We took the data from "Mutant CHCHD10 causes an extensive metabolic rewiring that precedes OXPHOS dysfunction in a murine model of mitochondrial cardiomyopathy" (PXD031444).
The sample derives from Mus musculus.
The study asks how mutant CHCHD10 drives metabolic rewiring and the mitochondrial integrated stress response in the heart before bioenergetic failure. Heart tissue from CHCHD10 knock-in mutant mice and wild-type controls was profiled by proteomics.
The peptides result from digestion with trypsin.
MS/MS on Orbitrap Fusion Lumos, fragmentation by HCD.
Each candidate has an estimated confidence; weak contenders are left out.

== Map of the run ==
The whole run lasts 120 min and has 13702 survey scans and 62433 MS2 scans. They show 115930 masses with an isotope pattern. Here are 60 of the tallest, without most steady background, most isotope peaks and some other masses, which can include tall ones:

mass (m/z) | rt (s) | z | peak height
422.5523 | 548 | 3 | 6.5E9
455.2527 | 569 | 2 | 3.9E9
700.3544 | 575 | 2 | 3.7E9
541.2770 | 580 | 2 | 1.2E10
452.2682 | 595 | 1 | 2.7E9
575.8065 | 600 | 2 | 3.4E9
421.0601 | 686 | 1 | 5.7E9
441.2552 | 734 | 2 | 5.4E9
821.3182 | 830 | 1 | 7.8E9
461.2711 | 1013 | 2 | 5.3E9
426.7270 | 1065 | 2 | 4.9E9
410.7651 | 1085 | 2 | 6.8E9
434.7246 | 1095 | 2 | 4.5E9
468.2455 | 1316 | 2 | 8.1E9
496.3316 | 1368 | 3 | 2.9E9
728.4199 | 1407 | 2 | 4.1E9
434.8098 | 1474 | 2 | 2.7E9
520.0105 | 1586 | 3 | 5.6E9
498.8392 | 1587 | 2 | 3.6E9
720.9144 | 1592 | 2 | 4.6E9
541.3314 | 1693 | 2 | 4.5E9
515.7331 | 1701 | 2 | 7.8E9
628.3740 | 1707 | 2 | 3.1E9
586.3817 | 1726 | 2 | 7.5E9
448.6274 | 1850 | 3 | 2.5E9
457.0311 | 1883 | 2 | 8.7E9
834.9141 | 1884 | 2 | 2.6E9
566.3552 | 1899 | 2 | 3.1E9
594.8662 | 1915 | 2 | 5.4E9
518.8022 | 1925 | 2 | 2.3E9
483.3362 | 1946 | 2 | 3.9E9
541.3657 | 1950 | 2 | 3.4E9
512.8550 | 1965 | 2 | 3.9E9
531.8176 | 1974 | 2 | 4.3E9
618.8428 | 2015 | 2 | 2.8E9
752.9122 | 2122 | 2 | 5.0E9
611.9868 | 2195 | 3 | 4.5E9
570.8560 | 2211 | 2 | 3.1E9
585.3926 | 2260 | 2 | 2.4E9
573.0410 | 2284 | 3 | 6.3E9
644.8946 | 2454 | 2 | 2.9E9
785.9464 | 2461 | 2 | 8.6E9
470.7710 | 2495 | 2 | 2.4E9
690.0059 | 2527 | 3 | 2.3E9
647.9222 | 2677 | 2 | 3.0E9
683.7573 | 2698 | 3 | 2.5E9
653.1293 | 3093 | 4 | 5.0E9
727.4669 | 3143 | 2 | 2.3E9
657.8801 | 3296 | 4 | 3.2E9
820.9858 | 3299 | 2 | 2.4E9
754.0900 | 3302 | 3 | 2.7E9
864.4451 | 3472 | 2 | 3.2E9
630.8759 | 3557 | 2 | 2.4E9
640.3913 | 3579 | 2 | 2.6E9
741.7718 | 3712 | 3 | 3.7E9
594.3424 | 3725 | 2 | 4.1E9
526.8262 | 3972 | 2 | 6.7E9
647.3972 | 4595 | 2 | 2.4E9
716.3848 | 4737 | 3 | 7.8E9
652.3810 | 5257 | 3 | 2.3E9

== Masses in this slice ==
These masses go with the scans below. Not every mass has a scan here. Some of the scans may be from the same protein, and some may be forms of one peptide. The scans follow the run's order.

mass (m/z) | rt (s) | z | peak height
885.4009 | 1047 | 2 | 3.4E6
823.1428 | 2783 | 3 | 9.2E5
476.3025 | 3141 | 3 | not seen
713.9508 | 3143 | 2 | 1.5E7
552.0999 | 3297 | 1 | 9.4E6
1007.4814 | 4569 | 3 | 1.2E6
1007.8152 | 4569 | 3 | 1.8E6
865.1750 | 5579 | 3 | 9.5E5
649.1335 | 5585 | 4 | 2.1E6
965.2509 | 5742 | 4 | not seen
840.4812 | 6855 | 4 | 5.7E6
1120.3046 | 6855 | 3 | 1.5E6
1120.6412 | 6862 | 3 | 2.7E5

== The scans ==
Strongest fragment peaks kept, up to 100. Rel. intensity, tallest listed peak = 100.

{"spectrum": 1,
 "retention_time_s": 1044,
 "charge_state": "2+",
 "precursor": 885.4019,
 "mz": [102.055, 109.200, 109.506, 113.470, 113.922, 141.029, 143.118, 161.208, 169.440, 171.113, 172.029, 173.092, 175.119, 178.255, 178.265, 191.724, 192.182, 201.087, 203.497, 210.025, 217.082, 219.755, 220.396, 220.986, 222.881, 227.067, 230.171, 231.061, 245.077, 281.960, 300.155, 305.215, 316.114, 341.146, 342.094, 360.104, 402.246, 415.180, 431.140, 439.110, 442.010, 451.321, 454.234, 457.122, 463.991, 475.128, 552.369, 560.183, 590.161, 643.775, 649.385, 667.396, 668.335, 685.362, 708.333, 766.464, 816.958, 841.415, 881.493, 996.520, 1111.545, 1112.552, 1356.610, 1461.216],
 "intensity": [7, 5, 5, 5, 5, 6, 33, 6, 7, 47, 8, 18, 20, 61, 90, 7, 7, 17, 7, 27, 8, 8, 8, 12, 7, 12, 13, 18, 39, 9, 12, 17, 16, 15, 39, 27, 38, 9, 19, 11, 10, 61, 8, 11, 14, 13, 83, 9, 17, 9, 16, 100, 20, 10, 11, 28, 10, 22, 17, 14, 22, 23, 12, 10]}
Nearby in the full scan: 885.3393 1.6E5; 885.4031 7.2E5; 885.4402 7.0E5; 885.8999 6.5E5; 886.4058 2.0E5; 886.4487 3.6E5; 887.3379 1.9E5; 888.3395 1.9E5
ID: VAEDDEDDDVDTK(+304.21) (99%)
Peak annotations:
Imm-E	102.055
a2	143.118
b2	171.113
b3	300.155
whole tag	305.215
AED internal	316.114
EDD-18 internal	342.094
EDD internal	360.104
b4	415.180
AEDD internal	431.140
y1	451.321
DDED internal	475.128
y2	552.369
y3-18	649.385
y3	667.396
y4	766.464
y5	881.493
y6	996.520
y7	1111.545
y7 iso1	1112.552

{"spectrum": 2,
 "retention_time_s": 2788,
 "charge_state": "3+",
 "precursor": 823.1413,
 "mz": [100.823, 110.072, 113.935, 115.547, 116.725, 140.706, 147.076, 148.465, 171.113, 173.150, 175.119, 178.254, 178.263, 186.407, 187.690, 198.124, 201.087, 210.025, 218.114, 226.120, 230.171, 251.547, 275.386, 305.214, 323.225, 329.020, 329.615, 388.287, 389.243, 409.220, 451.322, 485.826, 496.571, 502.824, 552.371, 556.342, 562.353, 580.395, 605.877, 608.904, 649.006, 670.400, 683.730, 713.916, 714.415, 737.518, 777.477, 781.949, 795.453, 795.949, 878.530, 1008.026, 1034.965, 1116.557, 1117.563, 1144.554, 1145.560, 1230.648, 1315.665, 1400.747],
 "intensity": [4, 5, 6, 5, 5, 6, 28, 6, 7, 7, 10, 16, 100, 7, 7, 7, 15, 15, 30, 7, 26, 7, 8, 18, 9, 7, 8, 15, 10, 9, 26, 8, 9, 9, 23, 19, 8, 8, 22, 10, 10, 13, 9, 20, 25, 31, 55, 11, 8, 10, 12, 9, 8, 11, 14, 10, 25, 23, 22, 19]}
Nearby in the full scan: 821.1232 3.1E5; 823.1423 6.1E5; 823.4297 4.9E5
ID: (+304.21)-K(+304.21)PYNVESYTPQTK(+304.21) (99%)
Peak annotations:
whole tag	305.214
y4(2+)	389.243
y1	451.322
y2	552.371
b4(2+)	556.342
b5(2+)	605.877
b6(2+)	670.400
b7(2+)	713.916
b7(2+) iso1	714.415
b1	737.518
y4	777.477
b8(2+)	795.453
b8(2+) iso1	795.949
y5	878.530

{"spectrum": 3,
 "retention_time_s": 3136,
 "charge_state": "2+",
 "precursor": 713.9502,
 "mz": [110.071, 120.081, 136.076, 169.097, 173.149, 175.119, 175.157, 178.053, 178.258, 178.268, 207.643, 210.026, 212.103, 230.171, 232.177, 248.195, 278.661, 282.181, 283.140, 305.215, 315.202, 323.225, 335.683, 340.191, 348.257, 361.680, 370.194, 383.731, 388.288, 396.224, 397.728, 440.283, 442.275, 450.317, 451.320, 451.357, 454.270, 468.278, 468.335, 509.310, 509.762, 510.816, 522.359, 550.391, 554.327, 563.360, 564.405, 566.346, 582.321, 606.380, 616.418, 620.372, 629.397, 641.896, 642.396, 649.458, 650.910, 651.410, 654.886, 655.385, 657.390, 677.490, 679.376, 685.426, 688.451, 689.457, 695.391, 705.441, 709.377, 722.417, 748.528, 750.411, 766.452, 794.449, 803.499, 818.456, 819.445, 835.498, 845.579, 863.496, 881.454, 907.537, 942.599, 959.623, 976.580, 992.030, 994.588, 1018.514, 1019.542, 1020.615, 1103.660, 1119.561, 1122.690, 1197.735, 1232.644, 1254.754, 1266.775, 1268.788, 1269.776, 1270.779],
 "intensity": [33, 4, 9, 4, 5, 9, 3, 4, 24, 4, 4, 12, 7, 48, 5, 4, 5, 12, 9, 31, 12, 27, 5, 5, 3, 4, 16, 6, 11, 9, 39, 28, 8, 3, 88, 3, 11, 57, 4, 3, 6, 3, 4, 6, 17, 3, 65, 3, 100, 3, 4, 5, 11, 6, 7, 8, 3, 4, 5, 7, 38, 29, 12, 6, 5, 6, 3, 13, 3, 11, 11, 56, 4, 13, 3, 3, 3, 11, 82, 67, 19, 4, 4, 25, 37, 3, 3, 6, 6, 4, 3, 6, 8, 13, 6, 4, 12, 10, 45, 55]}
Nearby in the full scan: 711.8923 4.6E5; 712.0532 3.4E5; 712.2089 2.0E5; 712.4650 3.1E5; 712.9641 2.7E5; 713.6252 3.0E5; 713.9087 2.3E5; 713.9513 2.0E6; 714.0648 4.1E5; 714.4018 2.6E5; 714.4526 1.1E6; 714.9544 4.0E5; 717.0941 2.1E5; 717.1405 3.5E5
ID: (+304.21)-YNPAIIK(+304.21) (99%)
Peak annotations:
Imm-Y	136.076
PA internal	169.097
NP internal	212.103
PAI internal	282.181
NPA internal	283.140
whole tag	305.215
NPAI internal	396.224
a1	440.283
y1	451.320
b1	468.278
a2	554.327
y2	564.405
b2	582.321
y3	677.490
b3	679.376
precursor-17(2+)	705.441
a4	722.417
y4	748.528
b4	750.411
a5	835.498
y5	845.579
b5	863.496
y6-17	942.599
y6	959.623
b6	976.580

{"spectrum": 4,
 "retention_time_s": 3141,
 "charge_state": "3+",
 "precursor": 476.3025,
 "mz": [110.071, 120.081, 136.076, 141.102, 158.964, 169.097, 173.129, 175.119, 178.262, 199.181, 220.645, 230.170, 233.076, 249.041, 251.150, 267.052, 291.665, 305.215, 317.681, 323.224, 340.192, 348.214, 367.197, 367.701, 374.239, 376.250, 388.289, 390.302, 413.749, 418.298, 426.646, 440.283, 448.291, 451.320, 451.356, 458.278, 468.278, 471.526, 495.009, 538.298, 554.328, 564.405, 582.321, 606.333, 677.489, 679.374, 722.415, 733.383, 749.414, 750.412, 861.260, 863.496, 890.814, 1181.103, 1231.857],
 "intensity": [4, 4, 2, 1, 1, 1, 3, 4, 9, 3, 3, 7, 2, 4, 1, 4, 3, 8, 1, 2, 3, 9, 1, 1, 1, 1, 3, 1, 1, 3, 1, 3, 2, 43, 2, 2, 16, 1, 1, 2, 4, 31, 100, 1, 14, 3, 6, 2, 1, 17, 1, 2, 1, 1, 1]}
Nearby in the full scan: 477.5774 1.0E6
The same neutral mass as scan 3, at another charge and at about the same time. The peaks in common include that scan's b1, b2, b3, b4, b5, y1, y2 and y3.
ID: (+304.21)-YNPAIIK(+304.21) (99%)
Peak annotations:
Imm-Y	136.076
PA-28 internal	141.102
PA internal	169.097
whole tag	305.215
a1	440.283
y1	451.320
b1	468.278
a2	554.328
y2	564.405
b2	582.321
y3	677.489
b3	679.374
a4	722.415
b4-17	733.383
b4	750.412
b5	863.496

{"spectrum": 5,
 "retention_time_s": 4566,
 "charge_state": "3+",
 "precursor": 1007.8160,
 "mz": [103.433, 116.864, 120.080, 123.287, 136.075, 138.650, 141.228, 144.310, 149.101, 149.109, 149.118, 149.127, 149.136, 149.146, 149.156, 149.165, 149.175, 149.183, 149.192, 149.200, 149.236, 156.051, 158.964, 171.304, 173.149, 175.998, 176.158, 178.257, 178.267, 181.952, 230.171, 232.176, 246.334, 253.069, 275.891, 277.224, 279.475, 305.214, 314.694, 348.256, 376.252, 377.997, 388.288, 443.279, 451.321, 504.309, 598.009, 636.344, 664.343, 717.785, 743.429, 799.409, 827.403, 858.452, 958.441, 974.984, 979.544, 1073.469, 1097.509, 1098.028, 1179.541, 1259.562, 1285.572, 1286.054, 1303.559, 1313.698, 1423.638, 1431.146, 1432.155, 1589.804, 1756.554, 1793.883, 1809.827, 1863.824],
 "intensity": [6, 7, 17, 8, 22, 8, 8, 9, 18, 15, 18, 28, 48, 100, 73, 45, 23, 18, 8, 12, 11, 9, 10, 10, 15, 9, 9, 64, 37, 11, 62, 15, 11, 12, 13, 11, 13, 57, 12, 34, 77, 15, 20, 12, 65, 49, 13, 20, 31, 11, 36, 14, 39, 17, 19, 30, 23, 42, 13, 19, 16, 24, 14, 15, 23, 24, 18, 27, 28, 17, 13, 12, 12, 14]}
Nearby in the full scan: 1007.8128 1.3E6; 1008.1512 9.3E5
ID: (+304.21)-AQC(+57.02)YMDTEQFEEAVRDYEK(+304.21) with an M+1 precursor (75%); alternatively (+304.21)-AQC(+57.02)YMDTEQ(+0.98)FEEAVRDYEK(+304.21) (25%)
A deamidated peptide is hard to tell from a heavier isotope of the unmodified one.
Peak annotations (best match):
Imm-F	120.080
Imm-Y	136.075
whole tag	305.214
a1	348.256
b1	376.252
y1	451.321
b2	504.309
a3	636.344
b3	664.343
y3	743.429
a4	799.409
b4	827.403
y4	858.452
b5	958.441
b6	1073.469
y15(2+)	1097.509
b18(2+)	1285.572
b8	1303.559
y8	1313.698
y10	1589.804

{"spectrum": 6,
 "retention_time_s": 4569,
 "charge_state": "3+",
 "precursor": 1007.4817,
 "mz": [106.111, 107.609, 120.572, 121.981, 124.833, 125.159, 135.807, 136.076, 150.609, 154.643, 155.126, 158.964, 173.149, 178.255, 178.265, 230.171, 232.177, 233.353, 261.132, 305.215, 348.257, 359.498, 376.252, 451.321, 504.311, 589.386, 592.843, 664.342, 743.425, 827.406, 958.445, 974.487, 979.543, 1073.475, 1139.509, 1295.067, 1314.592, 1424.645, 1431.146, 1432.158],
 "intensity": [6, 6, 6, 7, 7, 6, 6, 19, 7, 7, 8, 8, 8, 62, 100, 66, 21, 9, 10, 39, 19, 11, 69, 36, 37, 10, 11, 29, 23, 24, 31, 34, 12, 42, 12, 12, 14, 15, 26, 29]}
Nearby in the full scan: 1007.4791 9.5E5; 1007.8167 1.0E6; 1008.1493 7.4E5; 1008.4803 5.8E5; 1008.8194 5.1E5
ID: (+304.21)-AQC(+57.02)YMDTEQFEEAVRDYEK(+304.21) (99%)
Peak annotations:
Imm-Y	136.076
whole tag	305.215
a1	348.257
b1	376.252
y1	451.321
b2	504.311
b3	664.342
y3	743.425
b4	827.406
b5	958.445
y13(2+)	974.487
b6	1073.475
b16(2+)	1139.509
y18-17(2+)	1314.592

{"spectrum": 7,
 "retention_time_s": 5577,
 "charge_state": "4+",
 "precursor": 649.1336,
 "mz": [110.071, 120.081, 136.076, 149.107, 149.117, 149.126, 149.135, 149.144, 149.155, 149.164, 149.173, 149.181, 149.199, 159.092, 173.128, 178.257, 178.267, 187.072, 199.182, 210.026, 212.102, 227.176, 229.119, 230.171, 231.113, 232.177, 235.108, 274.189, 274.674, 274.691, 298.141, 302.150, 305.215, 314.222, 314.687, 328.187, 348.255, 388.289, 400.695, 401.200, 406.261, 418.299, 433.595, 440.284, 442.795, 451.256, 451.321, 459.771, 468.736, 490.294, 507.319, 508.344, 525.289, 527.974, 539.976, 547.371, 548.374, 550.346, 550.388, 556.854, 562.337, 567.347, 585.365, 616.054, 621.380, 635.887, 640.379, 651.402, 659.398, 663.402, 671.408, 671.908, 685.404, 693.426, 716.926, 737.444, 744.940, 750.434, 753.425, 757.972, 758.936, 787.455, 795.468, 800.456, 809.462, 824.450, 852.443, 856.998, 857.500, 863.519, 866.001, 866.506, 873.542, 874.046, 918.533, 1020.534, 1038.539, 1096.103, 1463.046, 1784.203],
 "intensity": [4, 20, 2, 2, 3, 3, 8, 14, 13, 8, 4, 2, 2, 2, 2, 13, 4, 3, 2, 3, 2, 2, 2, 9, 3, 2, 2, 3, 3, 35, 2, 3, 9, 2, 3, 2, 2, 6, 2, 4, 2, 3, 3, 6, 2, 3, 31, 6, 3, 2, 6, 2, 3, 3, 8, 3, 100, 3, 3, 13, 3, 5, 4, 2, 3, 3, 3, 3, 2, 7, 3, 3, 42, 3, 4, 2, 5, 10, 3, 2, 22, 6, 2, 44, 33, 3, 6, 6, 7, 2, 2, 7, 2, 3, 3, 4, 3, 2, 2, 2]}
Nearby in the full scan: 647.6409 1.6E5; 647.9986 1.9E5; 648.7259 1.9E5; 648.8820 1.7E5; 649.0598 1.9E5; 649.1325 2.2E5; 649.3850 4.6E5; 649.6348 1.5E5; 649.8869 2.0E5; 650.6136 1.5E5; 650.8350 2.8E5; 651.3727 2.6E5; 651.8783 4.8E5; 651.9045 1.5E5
ID: (+304.21)-FK(+304.21)EVGEAFTILSDPK(+304.21) (99%)
Peak annotations:
Imm-F	120.081
GE internal	187.072
IL-28 internal	199.182
IL internal	227.176
EV internal	229.119
y2(2+)	274.691
whole tag	305.215
b2(2+)	442.795
y1	451.321
b3(2+)	507.319
y2	548.374
b4(2+)	556.854
b5(2+)	585.365
y3	663.402
b7(2+)	685.404
y4	750.434
b8(2+)	758.936
b9-18(2+)	800.456
b9(2+)	809.462
b10-18(2+)	856.998
b10-18(2+) iso1	857.500
y5	863.519
b10(2+)	866.001

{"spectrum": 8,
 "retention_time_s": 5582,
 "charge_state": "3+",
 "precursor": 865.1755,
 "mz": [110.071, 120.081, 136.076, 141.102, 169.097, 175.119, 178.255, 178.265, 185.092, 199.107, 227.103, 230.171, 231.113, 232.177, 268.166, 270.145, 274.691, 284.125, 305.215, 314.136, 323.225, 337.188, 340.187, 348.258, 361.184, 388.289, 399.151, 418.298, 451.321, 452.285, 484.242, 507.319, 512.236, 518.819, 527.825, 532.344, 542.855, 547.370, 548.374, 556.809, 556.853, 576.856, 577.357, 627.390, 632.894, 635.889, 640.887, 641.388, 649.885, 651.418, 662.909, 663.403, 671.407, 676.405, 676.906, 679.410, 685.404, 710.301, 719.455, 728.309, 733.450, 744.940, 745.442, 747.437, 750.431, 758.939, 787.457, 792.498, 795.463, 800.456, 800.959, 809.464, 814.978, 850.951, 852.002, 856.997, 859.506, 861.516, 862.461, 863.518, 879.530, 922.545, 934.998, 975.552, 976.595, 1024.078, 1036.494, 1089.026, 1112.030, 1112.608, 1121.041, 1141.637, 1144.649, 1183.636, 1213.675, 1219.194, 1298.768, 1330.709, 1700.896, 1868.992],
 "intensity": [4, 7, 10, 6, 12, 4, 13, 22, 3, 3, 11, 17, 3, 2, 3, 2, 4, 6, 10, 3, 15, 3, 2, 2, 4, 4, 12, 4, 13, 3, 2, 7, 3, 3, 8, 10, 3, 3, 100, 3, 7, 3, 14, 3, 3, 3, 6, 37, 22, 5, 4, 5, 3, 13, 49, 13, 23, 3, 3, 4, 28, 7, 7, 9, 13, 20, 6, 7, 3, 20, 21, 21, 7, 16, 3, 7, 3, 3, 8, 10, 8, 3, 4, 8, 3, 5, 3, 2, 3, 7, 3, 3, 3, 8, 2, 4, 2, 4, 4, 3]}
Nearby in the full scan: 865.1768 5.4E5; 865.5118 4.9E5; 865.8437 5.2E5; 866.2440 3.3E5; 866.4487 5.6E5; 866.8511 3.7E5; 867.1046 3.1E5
Same neutral mass as scan 7, in a different charge state and at about the same time. The peaks in common include that scan's b8(2+), b9(2+), y1, y2, y2(2+), y3, y4 and y5.
ID: (+304.21)-FK(+304.21)EVGEAFTILSDPK(+304.21) (99%)
Peak annotations:
Imm-F	120.081
y2(2+)	274.691
whole tag	305.215
y1	451.321
b1	452.285
b3(2+)	507.319
y2	548.374
b4(2+)	556.853
b5-17(2+)	576.856
b6-18(2+)	640.887
b6(2+)	649.885
y3	663.403
b7-18(2+)	676.405
b7(2+)	685.404
y4	750.431
b8(2+)	758.939
b9-18(2+)	800.456
b9-18(2+) iso1	800.959
b9(2+)	809.464
b10-18(2+)	856.997
precursor-17(3+)	859.506
y5	863.518
b11(2+)	922.545
y6	976.595
b6	1298.768

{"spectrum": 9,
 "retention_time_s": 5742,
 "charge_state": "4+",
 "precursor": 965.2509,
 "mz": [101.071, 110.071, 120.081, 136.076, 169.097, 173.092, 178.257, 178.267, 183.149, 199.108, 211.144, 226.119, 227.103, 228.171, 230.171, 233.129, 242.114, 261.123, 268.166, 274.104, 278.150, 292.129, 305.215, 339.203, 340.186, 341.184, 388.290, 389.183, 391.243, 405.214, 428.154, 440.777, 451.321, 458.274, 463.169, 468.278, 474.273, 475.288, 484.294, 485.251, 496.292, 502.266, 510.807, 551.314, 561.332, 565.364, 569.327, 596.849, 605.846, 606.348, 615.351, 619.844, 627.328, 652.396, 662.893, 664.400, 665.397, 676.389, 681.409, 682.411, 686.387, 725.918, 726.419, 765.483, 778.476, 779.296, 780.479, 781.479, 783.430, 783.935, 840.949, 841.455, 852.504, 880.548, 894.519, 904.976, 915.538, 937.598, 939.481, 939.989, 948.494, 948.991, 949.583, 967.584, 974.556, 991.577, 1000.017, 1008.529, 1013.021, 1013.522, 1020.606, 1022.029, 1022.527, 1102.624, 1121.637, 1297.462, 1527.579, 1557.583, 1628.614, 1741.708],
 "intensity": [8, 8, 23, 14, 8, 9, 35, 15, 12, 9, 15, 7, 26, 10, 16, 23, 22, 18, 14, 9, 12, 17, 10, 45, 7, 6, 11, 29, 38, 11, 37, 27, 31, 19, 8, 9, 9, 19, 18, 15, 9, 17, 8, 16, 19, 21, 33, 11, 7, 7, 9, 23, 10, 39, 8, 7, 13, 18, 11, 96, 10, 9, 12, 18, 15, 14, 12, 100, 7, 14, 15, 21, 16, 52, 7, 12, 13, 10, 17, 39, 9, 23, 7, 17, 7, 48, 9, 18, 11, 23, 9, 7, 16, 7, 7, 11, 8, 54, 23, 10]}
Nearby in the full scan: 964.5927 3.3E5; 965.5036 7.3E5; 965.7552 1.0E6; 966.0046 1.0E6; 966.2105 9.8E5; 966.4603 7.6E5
ID: (+304.21)-FNVLHWHIVDDQSFPYQSTTFPELSNK(+304.21) (99%)
Peak annotations:
Imm-Q	101.071
Imm-H	110.071
Imm-F	120.081
Imm-Y	136.076
whole tag	305.215
PEL internal	340.186
PYQ internal	389.183
y1	451.321
b5(2+)	458.274
y6(2+)	496.292
b6(2+)	551.314
y2	565.364
b7(2+)	619.844
y3	652.396
b3	665.397
b8(2+)	676.389
b9(2+)	725.918
b9(2+) iso1	726.419
y4	765.483
b4	778.476
b10(2+)	783.430
b11(2+)	840.949
b11(2+) iso1	841.455
y5	894.519
b12(2+)	904.976
b5	915.538
b13-18(2+)	939.481
b13-17(2+)	939.989
b13(2+)	948.494
y6-17	974.556
y6	991.577
b14-18(2+)	1013.021
b14-17(2+)	1013.522
b14(2+)	1022.029

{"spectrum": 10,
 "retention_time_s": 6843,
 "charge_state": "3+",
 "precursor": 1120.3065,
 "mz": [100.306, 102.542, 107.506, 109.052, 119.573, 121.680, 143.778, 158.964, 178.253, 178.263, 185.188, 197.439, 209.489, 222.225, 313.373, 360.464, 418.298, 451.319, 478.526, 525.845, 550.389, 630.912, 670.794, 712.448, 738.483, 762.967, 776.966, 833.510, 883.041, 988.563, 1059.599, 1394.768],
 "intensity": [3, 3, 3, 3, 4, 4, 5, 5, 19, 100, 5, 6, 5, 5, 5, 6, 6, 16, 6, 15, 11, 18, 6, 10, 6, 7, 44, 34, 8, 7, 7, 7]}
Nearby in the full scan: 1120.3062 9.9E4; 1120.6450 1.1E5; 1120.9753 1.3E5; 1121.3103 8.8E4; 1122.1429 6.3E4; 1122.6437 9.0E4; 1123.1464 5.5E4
ID: (+304.21)-IK(+304.21)AEPLYELVTATDFAYSSTVK(+304.21) (99%)
Peak annotations:
b1	418.298
y1	451.319
b4(2+)	525.845
y2	550.389
b6(2+)	630.912
b7(2+)	712.448
b8(2+)	776.966
b9(2+)	833.510
b10(2+)	883.041
y6	988.563
y7	1059.599

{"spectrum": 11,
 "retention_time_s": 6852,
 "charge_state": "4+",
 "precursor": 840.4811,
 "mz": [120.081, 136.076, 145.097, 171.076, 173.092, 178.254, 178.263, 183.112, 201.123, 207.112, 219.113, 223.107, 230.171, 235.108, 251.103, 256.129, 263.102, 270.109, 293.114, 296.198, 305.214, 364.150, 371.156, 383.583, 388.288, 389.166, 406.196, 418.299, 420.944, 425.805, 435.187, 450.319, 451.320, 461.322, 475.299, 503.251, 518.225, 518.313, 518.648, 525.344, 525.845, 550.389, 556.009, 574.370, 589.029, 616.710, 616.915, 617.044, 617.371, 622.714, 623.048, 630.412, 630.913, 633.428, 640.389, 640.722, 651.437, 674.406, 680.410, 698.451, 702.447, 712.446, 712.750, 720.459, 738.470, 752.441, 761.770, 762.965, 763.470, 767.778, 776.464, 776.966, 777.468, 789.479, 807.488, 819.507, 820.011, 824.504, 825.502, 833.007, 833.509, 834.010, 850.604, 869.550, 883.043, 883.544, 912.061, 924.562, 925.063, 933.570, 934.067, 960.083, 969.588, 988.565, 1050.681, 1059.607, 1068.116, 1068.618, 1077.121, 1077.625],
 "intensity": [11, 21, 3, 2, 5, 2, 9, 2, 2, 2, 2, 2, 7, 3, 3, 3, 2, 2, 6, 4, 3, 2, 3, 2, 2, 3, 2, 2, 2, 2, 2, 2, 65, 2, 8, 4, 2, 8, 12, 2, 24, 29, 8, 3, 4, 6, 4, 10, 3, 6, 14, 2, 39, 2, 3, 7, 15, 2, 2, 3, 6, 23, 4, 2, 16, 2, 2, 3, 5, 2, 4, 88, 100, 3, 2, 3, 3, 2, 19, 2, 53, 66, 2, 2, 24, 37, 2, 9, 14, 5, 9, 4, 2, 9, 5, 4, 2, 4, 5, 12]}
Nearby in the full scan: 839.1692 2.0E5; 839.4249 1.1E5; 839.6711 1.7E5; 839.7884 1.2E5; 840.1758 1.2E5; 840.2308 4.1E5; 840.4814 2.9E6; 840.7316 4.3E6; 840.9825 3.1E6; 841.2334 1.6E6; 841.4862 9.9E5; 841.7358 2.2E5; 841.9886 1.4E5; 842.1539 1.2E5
The same neutral mass as scan 10, in a different charge state and at about the same time. Shared peaks include that scan's b7(2+), b8(2+), b9(2+), b10(2+), y1, y2, y6 and y7.
ID: (+304.21)-IK(+304.21)AEPLYELVTATDFAYSSTVK(+304.21) (99%)
Peak annotations:
Imm-F	120.081
Imm-Y	136.076
TA-28 internal	145.097
TA internal	173.092
VT-18 internal	183.112
VT internal	201.123
AY-28 internal	207.112
FA internal	219.113
YS-28 internal	223.107
AY internal	235.108
YS internal	251.103
DF internal	263.102
YE internal	293.114
whole tag	305.214
TDF internal	364.150
TATD internal	389.166
LYE internal	406.196
b1	418.299
b2(2+)	425.805
ATDF internal	435.187
y1	451.320
b3(2+)	461.322
EPLY internal	503.251
b4(2+)	525.845
y2	550.389
b5(2+)	574.370
b6(2+)	630.913
y3-18	633.428
y3	651.437
b7(2+)	712.446
y4-18	720.459
y4	738.470
b8(2+)	776.966
b8(2+) iso1	777.468
y5-18	807.488
b9-18(2+)	824.504
y5	825.502
b9(2+)	833.509
b9(2+) iso1	834.010
b2	850.604
b10(2+)	883.043
b10(2+) iso1	883.544
b11-18(2+)	924.562
b11-18(2+) iso1	925.063
b11(2+)	933.570
b11(2+) iso1	934.067
b12-18(2+)	960.083
y6	988.565
b4	1050.681
y7	1059.607
b14-18(2+)	1068.116
b14-17(2+)	1068.618
b14(2+)	1077.121
b14(2+) iso1	1077.625

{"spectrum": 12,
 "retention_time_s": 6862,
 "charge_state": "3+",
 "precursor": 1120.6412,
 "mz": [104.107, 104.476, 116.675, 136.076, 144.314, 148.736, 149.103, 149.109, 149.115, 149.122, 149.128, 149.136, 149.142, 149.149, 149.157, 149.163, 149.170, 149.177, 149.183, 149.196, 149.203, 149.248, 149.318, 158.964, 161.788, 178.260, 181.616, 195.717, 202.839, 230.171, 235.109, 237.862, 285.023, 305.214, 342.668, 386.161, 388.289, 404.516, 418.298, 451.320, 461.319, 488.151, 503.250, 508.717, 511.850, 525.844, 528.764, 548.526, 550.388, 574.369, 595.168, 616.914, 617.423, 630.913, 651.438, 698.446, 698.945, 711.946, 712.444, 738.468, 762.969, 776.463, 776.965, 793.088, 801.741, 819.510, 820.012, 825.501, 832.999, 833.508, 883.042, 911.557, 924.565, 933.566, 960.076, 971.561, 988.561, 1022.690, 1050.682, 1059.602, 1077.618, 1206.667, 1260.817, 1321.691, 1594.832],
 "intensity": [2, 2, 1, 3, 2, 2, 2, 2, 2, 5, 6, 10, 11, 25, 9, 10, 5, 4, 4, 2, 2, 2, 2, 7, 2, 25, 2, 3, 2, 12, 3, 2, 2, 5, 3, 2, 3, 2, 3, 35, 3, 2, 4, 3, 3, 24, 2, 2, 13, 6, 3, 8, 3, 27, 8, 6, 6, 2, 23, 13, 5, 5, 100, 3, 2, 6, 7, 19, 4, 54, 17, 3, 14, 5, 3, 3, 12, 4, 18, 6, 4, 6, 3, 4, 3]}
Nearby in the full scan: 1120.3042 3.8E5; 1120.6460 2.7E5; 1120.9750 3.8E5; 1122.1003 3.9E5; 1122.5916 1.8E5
ID: (+304.21)-IK(+304.21)AEPLYELVTATDFAYSSTVK(+304.21) with an M+1 precursor (99%)
Peak annotations:
Imm-Y	136.076
AY internal	235.109
whole tag	305.214
b1	418.298
y1	451.320
b3(2+)	461.319
EPLY internal	503.250
b4(2+)	525.844
y2	550.388
b5(2+)	574.369
b6(2+)	630.913
y3	651.438
b7(2+)	712.444
y4	738.468
b8(2+)	776.965
y5	825.501
b9(2+)	833.508
b10(2+)	883.042
b11-18(2+)	924.565
b11(2+)	933.566
b12-18(2+)	960.076
y6	988.561
a4	1022.690
b4	1050.682
y7	1059.602
y8	1206.667
b6	1260.817
y9	1321.691
y12	1594.832

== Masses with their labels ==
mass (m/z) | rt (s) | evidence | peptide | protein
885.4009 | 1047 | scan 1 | VAEDDEDDDVDTK(+304.21) | Ptma
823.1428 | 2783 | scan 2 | (+304.21)-K(+304.21)PYNVESYTPQTK(+304.21) | C8b
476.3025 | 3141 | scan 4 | (+304.21)-YNPAIIK(+304.21) | C8b
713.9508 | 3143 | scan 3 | (+304.21)-YNPAIIK(+304.21) | C8b
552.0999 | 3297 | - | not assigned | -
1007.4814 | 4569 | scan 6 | (+304.21)-AQC(+57.02)YMDTEQFEEAVRDYEK(+304.21) | Dnajc7
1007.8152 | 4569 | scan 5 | (+304.21)-AQC(+57.02)YMDTEQFEEAVRDYEK(+304.21) with an M+1 precursor (uncertain) | Dnajc7
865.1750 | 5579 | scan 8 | (+304.21)-FK(+304.21)EVGEAFTILSDPK(+304.21) | Dnajc7
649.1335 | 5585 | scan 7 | (+304.21)-FK(+304.21)EVGEAFTILSDPK(+304.21) | Dnajc7
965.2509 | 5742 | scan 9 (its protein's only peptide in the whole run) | (+304.21)-FNVLHWHIVDDQSFPYQSTTFPELSNK(+304.21) | Hexb (rests on one peptide)
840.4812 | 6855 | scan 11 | (+304.21)-IK(+304.21)AEPLYELVTATDFAYSSTVK(+304.21) | C8b
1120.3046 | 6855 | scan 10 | (+304.21)-IK(+304.21)AEPLYELVTATDFAYSSTVK(+304.21) | C8b
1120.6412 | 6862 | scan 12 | (+304.21)-IK(+304.21)AEPLYELVTATDFAYSSTVK(+304.21) with an M+1 precursor | C8b

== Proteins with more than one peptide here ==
- Scans 2, 3, 4, 10, 11 and 12: 3 peptides of Complement component C8 beta chain (C8b, Q8BH35). These scans cover residues 211-223 and 457-485 of its 589 residues.
- Scans 5, 6, 7 and 8: 2 peptides of DnaJ homolog subfamily C member 7 (Dnajc7, Q9QYI3). These scans cover residues 335-353 and 428-442 of its 494 residues.